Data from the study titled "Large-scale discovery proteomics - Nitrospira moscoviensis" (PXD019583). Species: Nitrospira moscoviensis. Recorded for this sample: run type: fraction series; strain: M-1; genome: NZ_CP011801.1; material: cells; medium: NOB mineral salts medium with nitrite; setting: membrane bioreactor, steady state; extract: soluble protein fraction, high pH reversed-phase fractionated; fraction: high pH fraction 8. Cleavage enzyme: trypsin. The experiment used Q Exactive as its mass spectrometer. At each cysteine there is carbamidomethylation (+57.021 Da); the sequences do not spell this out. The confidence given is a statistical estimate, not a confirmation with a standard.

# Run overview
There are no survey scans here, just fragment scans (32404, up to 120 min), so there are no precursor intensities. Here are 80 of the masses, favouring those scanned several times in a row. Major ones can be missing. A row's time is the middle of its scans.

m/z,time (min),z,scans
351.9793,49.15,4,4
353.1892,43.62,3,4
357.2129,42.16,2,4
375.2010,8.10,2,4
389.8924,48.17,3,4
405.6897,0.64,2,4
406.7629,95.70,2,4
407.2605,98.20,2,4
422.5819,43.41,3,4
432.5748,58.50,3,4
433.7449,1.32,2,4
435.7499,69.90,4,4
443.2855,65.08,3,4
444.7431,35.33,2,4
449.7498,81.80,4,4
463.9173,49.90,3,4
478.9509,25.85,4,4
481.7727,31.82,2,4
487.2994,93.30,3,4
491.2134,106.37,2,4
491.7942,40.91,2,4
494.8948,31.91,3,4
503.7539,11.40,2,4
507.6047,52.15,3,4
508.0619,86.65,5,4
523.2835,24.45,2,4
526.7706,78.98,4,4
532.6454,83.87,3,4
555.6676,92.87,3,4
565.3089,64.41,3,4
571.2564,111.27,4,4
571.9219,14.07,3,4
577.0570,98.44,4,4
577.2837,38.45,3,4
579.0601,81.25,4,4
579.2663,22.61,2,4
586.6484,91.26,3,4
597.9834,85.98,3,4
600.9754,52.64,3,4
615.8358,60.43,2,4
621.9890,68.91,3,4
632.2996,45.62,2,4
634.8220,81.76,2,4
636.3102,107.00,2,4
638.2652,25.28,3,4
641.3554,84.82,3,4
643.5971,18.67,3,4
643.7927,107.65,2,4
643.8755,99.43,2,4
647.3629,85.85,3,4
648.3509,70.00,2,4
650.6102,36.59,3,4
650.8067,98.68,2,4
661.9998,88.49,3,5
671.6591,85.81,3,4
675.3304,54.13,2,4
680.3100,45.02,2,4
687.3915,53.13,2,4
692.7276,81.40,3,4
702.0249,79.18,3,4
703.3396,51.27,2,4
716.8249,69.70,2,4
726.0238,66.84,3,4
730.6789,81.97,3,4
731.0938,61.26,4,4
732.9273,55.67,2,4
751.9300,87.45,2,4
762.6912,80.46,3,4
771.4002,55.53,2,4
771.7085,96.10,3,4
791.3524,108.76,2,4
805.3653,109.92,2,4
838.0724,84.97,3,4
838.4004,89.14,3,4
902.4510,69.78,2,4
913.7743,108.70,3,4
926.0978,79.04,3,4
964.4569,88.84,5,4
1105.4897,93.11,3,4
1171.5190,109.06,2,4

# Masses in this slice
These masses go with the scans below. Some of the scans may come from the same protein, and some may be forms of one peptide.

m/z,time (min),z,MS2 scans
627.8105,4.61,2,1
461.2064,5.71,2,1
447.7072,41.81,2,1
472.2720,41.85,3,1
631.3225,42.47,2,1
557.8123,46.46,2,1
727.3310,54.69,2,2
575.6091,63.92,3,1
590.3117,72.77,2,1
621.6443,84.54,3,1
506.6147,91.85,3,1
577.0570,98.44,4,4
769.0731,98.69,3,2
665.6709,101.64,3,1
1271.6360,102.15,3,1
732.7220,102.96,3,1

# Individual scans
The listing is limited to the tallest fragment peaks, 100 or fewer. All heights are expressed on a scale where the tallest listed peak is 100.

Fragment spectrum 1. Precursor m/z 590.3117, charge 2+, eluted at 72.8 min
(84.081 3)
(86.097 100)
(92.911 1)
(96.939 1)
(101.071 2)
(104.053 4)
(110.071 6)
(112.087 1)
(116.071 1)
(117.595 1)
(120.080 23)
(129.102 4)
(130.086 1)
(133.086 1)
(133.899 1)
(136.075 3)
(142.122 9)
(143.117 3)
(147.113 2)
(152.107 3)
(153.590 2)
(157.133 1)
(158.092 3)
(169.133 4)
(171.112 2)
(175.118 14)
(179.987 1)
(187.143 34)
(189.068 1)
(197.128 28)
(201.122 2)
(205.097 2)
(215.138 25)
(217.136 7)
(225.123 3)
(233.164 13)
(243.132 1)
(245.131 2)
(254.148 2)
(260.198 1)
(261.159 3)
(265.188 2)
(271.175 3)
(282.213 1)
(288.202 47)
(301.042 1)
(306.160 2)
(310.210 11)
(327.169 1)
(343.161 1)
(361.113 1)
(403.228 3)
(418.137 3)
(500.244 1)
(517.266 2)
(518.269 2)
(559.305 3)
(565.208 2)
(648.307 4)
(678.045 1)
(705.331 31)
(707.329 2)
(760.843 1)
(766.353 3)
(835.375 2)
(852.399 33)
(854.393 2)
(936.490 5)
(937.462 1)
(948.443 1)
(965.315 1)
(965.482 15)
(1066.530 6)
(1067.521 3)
ID: ITLFGMNDIR (secure)
Source protein: 3-isopropylmalate dehydratase large subunit (leuC, A0A0K2GK01)
Ion assignments: 86.097 imm. L/I, 104.053 imm. M, 112.087 imm. R-NH3, 120.080 imm. F, 158.092 y1-NH3, 175.118 y1, 187.143 a2, 189.068 int GM, 197.128 b2-H2O, 205.097 int FG, 215.138 b2, 233.164 int LF-CO, 261.159 int LF, 271.175 y2-NH3, 288.202 y2, 310.210 b3-H2O, 343.161 int NDI, 361.113 int MND, 403.228 y3, 418.137 int GMND, 500.244 y4-NH3, 517.266 y4, 648.307 y5, 705.331 y6, 835.375 y7-NH3, 852.399 y7, 965.482 y8, 1066.530 y9

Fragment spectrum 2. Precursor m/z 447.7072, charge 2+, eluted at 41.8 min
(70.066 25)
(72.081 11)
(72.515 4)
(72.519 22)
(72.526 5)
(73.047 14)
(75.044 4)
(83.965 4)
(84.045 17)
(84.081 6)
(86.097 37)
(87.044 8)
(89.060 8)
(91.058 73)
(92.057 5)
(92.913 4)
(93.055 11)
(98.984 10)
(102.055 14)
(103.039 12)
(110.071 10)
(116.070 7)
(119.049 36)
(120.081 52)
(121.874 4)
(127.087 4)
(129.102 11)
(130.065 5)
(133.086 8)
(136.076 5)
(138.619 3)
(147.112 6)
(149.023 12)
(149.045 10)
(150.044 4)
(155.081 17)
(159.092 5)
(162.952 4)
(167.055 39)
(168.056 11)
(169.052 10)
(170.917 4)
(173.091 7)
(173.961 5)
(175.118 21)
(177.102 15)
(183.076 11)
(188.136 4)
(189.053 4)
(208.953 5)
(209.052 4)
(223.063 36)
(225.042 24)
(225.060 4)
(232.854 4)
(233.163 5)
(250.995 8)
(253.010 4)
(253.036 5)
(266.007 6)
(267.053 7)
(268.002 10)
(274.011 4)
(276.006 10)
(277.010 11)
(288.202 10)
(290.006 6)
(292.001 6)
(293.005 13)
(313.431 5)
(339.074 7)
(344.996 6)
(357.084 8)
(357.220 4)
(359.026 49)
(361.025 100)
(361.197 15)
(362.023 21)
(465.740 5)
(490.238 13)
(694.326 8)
ID: EAGFEWR (probable)
Source protein: 3-isopropylmalate dehydratase large subunit (leuC, A0A0K2GK01)
Ion assignments: 84.045 imm. E-H2O, 102.055 a1, 120.081 imm. F, 159.092 imm. W, 173.091 a2, 175.118 y1, 183.076 b2-H2O, 361.197 y2, 490.238 y3, 694.326 y5

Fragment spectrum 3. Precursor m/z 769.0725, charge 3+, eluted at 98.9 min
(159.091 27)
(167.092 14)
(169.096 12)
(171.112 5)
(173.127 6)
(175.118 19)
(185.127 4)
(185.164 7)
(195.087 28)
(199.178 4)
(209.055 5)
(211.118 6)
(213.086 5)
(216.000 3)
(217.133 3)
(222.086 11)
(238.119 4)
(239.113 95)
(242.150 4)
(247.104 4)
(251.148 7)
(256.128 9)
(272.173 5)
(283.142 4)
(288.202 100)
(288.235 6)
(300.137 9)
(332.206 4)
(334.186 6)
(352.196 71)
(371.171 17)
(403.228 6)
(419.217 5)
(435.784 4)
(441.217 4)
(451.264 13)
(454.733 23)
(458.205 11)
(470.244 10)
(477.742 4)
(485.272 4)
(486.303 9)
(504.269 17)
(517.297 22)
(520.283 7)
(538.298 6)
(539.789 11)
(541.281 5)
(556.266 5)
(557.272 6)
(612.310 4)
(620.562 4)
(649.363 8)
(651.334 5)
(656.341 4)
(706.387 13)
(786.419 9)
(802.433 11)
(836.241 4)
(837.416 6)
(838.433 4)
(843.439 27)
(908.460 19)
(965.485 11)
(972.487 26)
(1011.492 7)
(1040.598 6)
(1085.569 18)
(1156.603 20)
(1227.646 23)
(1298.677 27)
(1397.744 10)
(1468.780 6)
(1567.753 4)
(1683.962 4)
ID: THLVSPAMAVAAAIEGHFVDIR (secure)
Source protein: 3-isopropylmalate dehydratase large subunit (leuC, A0A0K2GK01)
Ion assignments: 167.092 int GH-CO, 169.096 int PA, 171.112 int AV, 175.118 y1, 185.127 int AI, 195.087 int GH, 211.118 a2, 217.133 b4-H2O^2, 238.119 int SPA-H2O, 239.113 b2, 242.150 int AVA, 251.148 int HL, 256.128 int SPA, 288.202 y2, 300.137 int PAM, 334.186 b3-H2O, 352.196 b3, 371.171 int PAMA, 403.228 y3, 419.217 b8^2, 451.264 b4, 454.733 b9^2, 470.244 int PAMAV, 477.742 y8-H2O^2, 485.272 y4-NH3, 504.269 b10^2, 520.283 b5-H2O, 538.298 b5, 539.789 b11^2, 541.281 int PAMAVA, 649.363 y5, 706.387 b7, 786.419 y6, 837.416 b8, 843.439 y7, 908.460 b9, 972.487 y8, 1085.569 y9, 1156.603 y10, 1227.646 y11, 1298.677 y12, 1397.744 y13, 1468.780 y14

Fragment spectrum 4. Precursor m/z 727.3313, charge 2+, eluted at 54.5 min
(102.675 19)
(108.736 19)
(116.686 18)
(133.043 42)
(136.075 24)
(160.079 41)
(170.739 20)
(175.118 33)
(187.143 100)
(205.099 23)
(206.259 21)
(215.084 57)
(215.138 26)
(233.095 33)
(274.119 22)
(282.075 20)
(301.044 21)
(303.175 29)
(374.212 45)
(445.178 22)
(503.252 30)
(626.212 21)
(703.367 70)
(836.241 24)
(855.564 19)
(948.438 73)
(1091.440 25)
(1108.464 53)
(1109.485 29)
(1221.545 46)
ID: MTLCNMSIEAGAR (secure)
Source protein: 3-isopropylmalate dehydratase large subunit (leuC, A0A0K2GK01)
Ion assignments: 133.043 imm. C(cam), 175.118 y1, 205.099 a2, 215.084 b2-H2O, 233.095 b2, 303.175 y3, 374.212 y4, 503.252 y5, 703.367 y7, 948.438 y9, 1091.440 y10-NH3, 1108.464 y10, 1221.545 y11

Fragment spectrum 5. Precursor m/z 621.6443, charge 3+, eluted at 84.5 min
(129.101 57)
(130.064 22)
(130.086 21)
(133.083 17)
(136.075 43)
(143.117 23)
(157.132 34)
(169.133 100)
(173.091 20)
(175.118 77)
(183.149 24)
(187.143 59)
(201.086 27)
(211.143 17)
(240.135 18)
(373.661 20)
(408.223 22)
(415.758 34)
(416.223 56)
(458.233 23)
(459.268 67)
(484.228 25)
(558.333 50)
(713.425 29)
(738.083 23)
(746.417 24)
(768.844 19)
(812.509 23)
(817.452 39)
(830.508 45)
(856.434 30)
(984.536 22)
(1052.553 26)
ID: EAVSAMSQELASTVGNLR (probable)
Source protein: Putative membrane protein (NITMOv2_3347, A0A0K2GFV9)
Ion assignments: 173.091 a2, 175.118 y1, 201.086 b2, 458.233 b5, 459.268 y4, 558.333 y5, 746.417 y7, 817.452 y8
Probable co-eluting peptide: KGWGLDAAGPVVALLPGSR [z=3] - 416.223 y4, 713.425 y7, 856.434 b9, 1052.553 b11

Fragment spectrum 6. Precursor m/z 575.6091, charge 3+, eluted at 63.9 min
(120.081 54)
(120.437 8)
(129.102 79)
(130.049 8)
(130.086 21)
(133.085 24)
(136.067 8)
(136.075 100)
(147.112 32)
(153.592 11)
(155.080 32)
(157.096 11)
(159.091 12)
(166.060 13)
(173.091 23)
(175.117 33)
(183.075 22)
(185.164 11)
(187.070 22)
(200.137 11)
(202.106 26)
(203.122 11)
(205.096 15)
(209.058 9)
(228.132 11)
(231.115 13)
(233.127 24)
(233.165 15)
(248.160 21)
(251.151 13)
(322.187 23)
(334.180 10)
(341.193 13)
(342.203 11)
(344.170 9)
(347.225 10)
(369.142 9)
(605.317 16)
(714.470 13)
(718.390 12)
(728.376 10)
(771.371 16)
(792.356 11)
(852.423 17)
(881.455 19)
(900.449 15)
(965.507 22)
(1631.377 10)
ID: EAEGEAEKYLEEVTK (probable)
Source protein: Putative membrane protein (NITMOv2_3347, A0A0K2GFV9)
Ion assignments: 129.102 y1-H2O, 130.086 y1-NH3, 136.075 imm. Y, 147.112 y1, 173.091 a2, 183.075 b2-H2O, 248.160 y2, 347.225 y3, 369.142 b4-H2O, 605.317 y5, 718.390 y6, 881.455 y7

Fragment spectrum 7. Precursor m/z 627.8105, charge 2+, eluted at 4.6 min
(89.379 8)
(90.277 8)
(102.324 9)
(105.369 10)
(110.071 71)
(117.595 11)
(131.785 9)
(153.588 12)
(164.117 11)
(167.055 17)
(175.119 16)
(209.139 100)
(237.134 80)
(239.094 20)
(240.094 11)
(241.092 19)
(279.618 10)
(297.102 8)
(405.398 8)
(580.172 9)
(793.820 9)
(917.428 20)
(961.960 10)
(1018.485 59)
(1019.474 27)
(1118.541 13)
ID: HVTGSQGEAVNR (probable)
Source protein: Putative membrane protein (NITMOv2_3347, A0A0K2GFV9)
Ion assignments: 110.071 imm. H, 175.119 y1, 209.139 a2, 237.134 b2, 917.428 y9, 1018.485 y10

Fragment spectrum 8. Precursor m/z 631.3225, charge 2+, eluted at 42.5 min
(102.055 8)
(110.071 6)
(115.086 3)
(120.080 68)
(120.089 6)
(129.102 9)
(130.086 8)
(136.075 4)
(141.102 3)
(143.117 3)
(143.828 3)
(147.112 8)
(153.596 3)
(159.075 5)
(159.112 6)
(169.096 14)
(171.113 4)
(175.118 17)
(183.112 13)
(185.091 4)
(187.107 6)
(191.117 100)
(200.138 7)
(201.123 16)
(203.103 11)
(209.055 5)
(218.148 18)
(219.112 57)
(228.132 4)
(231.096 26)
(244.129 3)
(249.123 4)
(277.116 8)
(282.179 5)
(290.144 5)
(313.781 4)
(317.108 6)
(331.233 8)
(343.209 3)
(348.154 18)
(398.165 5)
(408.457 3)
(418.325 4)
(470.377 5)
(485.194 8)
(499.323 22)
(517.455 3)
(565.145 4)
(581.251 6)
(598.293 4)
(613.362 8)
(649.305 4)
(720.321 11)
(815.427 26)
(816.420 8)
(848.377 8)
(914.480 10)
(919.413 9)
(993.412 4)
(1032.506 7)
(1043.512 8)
ID: AFEVSDNPAIAK (secure)
Source protein: Putative membrane protein (NITMOv2_3347, A0A0K2GFV9)
Ion assignments: 102.055 imm. E, 120.080 imm. F, 129.102 y1-H2O, 130.086 y1-NH3, 141.102 int PA-CO, 147.112 y1, 159.112 int VS-CO, 169.096 int PA, 187.107 int VS, 191.117 a2, 200.138 y2-H2O, 201.123 y2-NH3, 218.148 y2, 219.112 b2, 249.123 int FE-CO, 277.116 int FE, 282.179 int PAI, 317.108 int SDN, 331.233 y3, 348.154 b3, 398.165 int DNPA, 499.323 y5, 613.362 y6, 815.427 y8, 914.480 y9

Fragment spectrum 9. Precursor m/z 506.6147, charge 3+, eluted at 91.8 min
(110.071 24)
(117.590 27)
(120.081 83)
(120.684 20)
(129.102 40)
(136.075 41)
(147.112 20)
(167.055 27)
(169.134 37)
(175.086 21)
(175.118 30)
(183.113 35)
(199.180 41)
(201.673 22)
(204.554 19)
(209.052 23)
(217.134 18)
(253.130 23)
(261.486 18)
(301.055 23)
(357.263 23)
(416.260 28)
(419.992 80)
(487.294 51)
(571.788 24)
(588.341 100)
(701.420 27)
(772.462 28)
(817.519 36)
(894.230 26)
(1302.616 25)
ID: LLTDTMAALTAQLR (probable)
Source protein: Putative membrane protein (NITMOv2_3347, A0A0K2GFV9)
Ion assignments: 175.118 y1, 199.180 a2, 416.260 y3, 487.294 y4, 588.341 y5, 701.420 y6, 772.462 y7

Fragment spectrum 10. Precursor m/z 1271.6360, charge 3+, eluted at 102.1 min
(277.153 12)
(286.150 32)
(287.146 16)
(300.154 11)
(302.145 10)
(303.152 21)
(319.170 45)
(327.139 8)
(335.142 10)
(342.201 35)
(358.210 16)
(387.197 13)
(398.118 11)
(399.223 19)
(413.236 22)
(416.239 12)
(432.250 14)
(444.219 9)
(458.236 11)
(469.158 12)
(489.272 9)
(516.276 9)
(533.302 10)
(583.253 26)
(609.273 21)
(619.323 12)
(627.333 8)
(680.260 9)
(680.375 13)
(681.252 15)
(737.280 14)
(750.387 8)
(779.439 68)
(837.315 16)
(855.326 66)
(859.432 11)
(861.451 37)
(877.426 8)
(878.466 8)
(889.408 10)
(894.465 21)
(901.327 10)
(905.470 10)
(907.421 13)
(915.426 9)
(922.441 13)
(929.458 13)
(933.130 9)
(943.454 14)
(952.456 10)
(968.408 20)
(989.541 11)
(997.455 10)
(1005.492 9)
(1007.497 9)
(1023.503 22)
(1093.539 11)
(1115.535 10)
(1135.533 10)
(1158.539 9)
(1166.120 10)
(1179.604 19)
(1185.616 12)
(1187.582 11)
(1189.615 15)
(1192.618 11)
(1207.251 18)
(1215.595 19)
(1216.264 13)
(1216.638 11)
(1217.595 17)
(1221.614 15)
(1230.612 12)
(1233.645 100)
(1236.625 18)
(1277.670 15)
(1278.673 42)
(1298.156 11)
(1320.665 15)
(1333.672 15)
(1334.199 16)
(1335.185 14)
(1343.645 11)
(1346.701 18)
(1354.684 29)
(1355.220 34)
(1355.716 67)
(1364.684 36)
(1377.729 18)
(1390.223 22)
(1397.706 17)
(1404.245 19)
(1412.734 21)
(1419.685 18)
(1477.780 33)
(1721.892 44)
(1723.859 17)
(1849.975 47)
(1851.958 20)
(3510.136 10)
ID: no confident match

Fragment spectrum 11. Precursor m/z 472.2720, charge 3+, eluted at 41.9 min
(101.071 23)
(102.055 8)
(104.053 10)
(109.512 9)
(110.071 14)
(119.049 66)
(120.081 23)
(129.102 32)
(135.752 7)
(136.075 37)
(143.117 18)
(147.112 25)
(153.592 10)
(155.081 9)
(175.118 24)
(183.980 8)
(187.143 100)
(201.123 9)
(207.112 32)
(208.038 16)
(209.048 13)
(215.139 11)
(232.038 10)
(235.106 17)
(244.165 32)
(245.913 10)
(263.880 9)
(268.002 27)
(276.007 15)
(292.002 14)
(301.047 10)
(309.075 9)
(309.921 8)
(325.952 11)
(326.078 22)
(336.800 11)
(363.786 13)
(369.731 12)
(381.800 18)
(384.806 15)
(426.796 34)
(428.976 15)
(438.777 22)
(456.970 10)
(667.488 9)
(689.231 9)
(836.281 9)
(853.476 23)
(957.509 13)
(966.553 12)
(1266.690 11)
ID: TIAYIDGRPLAPK (probable)
Source protein: 3-isopropylmalate dehydratase large subunit (leuC, A0A0K2GK01)
Ion assignments: 129.102 y1-H2O, 136.075 imm. Y, 147.112 y1, 187.143 a2, 215.139 b2, 244.165 y2, 369.731 y7^2

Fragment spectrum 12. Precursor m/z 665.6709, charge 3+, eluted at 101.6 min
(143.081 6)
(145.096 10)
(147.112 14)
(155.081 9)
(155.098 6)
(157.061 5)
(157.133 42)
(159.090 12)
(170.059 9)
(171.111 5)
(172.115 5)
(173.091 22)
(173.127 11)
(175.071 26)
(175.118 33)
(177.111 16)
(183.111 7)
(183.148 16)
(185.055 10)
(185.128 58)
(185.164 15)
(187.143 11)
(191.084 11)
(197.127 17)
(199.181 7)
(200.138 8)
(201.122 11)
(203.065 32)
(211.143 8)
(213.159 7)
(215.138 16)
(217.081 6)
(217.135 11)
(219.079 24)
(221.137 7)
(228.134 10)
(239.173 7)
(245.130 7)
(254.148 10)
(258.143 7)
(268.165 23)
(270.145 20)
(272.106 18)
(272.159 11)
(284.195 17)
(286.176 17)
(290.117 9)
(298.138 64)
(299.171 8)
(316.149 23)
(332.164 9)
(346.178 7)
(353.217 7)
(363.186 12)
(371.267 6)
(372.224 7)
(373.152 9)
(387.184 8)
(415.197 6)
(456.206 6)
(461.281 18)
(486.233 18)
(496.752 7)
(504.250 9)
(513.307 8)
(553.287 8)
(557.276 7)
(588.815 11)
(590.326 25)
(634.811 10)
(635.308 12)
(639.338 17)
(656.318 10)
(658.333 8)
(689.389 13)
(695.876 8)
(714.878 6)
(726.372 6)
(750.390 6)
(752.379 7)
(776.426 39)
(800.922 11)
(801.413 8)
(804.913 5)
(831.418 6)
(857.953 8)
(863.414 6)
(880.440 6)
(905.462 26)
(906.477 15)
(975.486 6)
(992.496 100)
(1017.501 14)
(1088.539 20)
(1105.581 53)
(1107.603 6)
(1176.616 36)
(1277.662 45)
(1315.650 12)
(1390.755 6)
ID: DSLASMITALSESVESAKR (secure)
Source protein: Putative membrane protein (NITMOv2_3347, A0A0K2GFV9)
Ion assignments: 145.096 int TA-CO, 155.081 int TA-H2O, 157.133 int LA-CO, 173.091 int TA, 173.127 int SL-CO, 175.071 a2, 175.118 y1, 183.111 int SL-H2O, 185.055 b2-H2O, 185.128 int LA, 187.143 int IT-CO, 191.084 int SM-CO, 197.127 int IT-H2O, 200.138 int AK, 201.122 int SL, 203.065 b2, 215.138 int IT, 217.081 int SE, 217.135 int MI-CO, 219.079 int SM, 245.130 int MI, 254.148 int SLA-H2O, 268.165 int ITA-H2O, 272.106 int ASM-H2O, 272.159 int SLA, 286.176 int ITA, 290.117 int ASM, 298.138 b3-H2O, 316.149 b3, 332.164 int SMI, 346.178 int MIT, 387.184 b4, 456.206 b5-H2O, 461.281 y4, 496.752 y9^2, 553.287 y10^2, 588.815 y11^2, 590.326 y5, 639.338 y12^2, 689.389 y6, 695.876 y13^2, 776.426 y7, 804.913 y15^2, 831.418 y16-H2O^2, 905.462 y8, 992.496 y9, 1105.581 y10, 1176.616 y11, 1277.662 y12, 1390.755 y13

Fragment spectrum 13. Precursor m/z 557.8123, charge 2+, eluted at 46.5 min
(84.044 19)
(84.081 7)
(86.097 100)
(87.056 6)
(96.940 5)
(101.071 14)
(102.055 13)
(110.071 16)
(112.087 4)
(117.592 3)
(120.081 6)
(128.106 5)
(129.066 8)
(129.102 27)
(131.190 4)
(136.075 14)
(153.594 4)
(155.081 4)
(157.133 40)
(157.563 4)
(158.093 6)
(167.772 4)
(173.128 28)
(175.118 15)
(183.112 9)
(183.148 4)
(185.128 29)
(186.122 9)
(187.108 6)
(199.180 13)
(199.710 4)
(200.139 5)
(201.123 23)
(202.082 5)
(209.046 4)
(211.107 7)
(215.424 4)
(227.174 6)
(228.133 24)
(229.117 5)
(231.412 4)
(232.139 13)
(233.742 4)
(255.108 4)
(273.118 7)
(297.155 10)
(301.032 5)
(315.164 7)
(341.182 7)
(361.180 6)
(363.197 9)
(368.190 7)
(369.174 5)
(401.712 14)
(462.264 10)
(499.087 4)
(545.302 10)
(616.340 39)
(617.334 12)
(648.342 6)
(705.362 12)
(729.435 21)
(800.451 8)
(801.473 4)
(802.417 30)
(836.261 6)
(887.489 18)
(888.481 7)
ID: LNSAIAAIEGR (secure)
Source protein: Putative membrane protein (NITMOv2_3347, A0A0K2GFV9)
Ion assignments: 84.044 imm. E-H2O, 86.097 imm. L/I, 87.056 imm. N, 102.055 imm. E, 112.087 imm. R-NH3, 158.093 y1-NH3, 175.118 y1, 200.139 a2, 211.107 b2-NH3, 228.133 b2, 232.139 y2, 255.108 int NSA-H2O, 273.118 int NSA, 297.155 b3-H2O, 315.164 b3, 361.180 y3, 368.190 b4-H2O, 369.174 b4-NH3, 545.302 y5, 616.340 y6, 800.451 y8, 887.489 y9
Probable co-eluting peptide: ALEPGWVTSR [z=2] - 185.128 b2, 363.197 y3, 462.264 y4, 648.342 y5, 705.362 y6, 802.417 y7

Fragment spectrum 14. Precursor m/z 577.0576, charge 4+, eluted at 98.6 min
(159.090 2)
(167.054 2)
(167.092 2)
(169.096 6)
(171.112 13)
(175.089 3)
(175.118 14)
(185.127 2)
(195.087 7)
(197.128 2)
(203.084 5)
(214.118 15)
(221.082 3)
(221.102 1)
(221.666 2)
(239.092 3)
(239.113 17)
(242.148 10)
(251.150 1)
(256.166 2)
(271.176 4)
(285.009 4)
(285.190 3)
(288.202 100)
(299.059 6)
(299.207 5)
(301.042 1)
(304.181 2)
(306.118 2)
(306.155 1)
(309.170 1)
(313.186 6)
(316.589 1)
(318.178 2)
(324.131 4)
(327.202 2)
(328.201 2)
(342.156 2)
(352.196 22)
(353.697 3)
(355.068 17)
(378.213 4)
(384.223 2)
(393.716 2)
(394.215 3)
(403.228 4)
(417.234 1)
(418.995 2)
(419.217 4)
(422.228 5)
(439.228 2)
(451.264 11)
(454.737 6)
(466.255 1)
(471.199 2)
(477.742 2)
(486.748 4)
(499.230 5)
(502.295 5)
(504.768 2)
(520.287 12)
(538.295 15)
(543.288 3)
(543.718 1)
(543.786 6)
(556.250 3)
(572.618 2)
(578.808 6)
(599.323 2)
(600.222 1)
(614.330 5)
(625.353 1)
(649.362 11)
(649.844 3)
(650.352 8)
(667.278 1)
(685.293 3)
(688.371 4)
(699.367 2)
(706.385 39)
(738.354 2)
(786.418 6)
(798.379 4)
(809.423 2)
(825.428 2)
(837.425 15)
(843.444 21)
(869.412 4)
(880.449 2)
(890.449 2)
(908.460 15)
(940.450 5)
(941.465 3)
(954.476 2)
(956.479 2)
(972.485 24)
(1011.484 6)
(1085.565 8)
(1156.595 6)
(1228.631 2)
Same neutral mass as scan 3, in a different charge state and at about the same time. The peaks in common include that scan's y2, y3, y5, y6, y7, y8, y9 and y10.
ID: THLVSPAMAVAAAIEGHFVDIR (secure)
Source protein: 3-isopropylmalate dehydratase large subunit (leuC, A0A0K2GK01)
Ion assignments: 167.092 int GH-CO, 169.096 int PA, 171.112 int AV, 175.089 int AM-CO, 175.118 y1, 185.127 int AI, 195.087 int GH, 203.084 int AM, 214.118 int AAA, 221.102 b2-H2O, 239.113 b2, 242.148 int AVA, 251.150 int HL, 256.166 int AAI, 271.176 y2-NH3, 288.202 y2, 306.118 int EGH-H2O, 309.170 b6-H2O^2, 313.186 int AVAA, 318.178 b6^2, 324.131 int EGH, 327.202 int AAAI, 342.156 int GHF, 352.196 b3, 353.697 b7^2, 393.716 y6^2, 403.228 y3, 419.217 b8^2, 422.228 y7^2, 451.264 b4, 454.737 b9^2, 471.199 int EGHF, 477.742 y8-H2O^2, 486.748 y8^2, 499.230 int HFVD, 502.295 y4, 520.287 b5-H2O, 538.295 b5, 543.288 y9^2, 578.808 y10^2, 614.330 y11^2, 649.362 y5, 649.844 y12^2, 688.371 b7-H2O, 706.385 b7, 786.418 y6, 825.428 y7-H2O, 837.425 b8, 843.444 y7, 890.449 b9-H2O, 908.460 b9, 954.476 y8-H2O, 972.485 y8, 1085.565 y9, 1156.595 y10

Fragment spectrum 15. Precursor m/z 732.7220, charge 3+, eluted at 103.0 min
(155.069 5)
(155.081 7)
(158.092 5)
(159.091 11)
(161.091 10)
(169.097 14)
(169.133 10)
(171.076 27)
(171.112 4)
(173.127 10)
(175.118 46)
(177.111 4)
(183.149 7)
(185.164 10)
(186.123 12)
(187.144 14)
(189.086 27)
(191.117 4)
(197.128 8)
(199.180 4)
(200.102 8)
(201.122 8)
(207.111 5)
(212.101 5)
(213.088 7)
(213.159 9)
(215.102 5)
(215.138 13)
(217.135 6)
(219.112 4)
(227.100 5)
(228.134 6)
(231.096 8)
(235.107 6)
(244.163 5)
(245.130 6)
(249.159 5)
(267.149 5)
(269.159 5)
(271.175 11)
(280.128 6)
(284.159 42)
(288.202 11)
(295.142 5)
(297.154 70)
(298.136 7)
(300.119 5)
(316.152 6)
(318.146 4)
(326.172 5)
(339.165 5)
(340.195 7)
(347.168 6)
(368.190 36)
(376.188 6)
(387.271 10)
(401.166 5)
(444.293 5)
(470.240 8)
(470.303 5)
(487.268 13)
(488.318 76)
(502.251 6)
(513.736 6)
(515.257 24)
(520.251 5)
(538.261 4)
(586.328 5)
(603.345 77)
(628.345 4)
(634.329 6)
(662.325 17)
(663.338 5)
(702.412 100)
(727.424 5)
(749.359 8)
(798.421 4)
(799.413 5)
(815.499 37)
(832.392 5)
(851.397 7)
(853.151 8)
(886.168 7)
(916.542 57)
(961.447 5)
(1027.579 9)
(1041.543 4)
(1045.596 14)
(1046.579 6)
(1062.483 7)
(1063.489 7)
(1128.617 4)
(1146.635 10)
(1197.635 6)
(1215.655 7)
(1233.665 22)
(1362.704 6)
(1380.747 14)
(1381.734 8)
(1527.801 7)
ID: STIPAQAFFSTETLVDTVIR (secure)
Source protein: Putative membrane protein (NITMOv2_3347, A0A0K2GFV9)
Ion assignments: 158.092 y1-NH3, 161.091 a2, 169.097 int PA, 171.076 b2-H2O, 173.127 int TV-CO, 175.118 y1, 185.164 int LV-CO, 187.144 int TI-CO, 189.086 b2, 191.117 int AF-CO, 197.128 int TI-H2O, 200.102 int AQ, 201.122 int TV, 207.111 int FS-CO, 213.088 int TE-H2O, 213.159 int LV, 215.102 int VD, 215.138 int TI, 219.112 int AF, 231.096 int TE, 235.107 int FS, 267.149 int FF-CO, 271.175 y2-NH3, 284.159 b3-H2O, 288.202 y2, 295.142 int FF, 297.154 int PAQ, 316.152 int VDT, 347.168 int QAF, 368.190 int PAQA, 387.271 y3, 470.303 y4-H2O, 488.318 y4, 515.257 int PAQAF, 603.345 y5, 662.325 int PAQAFF, 702.412 y6, 815.499 y7, 916.542 y8, 1027.579 y9-H2O, 1128.617 y10-H2O, 1146.635 y10, 1215.655 y11-H2O, 1233.665 y11, 1527.801 y13

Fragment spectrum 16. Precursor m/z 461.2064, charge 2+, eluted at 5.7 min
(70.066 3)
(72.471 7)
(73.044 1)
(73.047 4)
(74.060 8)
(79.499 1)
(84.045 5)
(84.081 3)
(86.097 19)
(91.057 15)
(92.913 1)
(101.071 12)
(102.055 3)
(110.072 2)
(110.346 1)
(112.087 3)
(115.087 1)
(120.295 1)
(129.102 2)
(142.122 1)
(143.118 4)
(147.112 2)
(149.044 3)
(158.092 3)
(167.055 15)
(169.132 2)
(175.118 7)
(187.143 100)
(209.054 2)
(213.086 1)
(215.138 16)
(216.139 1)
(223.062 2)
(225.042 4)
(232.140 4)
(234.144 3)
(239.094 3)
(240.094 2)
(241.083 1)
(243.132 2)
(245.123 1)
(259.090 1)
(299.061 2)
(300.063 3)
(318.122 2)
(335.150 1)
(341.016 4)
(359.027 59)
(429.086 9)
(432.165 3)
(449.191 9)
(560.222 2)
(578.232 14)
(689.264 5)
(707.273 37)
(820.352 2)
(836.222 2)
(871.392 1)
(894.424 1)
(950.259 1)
ID: TLEENCR (secure)
Source protein: 3-isopropylmalate dehydratase large subunit (leuC, A0A0K2GK01)
Ion assignments: 74.060 a1, 84.045 imm. E-H2O, 86.097 imm. L/I, 102.055 imm. E, 112.087 imm. R-NH3, 158.092 y1-NH3, 175.118 y1, 187.143 a2, 215.138 b2, 241.083 int EE-H2O, 243.132 int LE, 259.090 int EE, 318.122 y2-NH3, 335.150 y2, 432.165 y3-NH3, 449.191 y3, 560.222 y4-H2O, 578.232 y4, 689.264 y5-H2O, 707.273 y5, 820.352 y6

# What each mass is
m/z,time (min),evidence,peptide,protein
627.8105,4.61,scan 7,HVTGSQGEAVNR,Putative membrane protein (A0A0K2GFV9)
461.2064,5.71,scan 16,TLEENCR,leuC
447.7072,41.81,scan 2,EAGFEWR,leuC
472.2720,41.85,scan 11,TIAYIDGRPLAPK,leuC
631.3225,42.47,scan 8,AFEVSDNPAIAK,Putative membrane protein (A0A0K2GFV9)
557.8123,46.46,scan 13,LNSAIAAIEGR,Putative membrane protein (A0A0K2GFV9)
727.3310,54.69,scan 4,MTLCNMSIEAGAR,leuC
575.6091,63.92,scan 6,EAEGEAEKYLEEVTK,Putative membrane protein (A0A0K2GFV9)
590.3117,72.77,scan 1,ITLFGMNDIR,leuC
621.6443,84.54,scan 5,EAVSAMSQELASTVGNLR,Putative membrane protein (A0A0K2GFV9)
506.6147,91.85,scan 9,LLTDTMAALTAQLR,Putative membrane protein (A0A0K2GFV9)
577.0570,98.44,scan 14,THLVSPAMAVAAAIEGHFVDIR,leuC
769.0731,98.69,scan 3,THLVSPAMAVAAAIEGHFVDIR,leuC
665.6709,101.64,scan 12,DSLASMITALSESVESAKR,Putative membrane protein (A0A0K2GFV9)
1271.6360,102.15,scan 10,unknown,-
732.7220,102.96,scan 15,STIPAQAFFSTETLVDTVIR,Putative membrane protein (A0A0K2GFV9)

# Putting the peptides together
- Scans 1, 2, 3, 4, 11, 14 and 16: 6 peptides of 3-isopropylmalate dehydratase large subunit (leuC, A0A0K2GK01). These scans cover residues 86-92, 96-105, 218-230, 240-252, 398-404 and 443-464 of its 467 residues.
- Scans 5, 6, 7, 8, 9, 12, 13 and 15: 8 peptides of Putative membrane protein (NITMOv2_3347, A0A0K2GFV9). These scans cover residues 99-118, 147-158, 292-317, 367-377, 409-426, 551-569 and 590-604 of its 656 residues.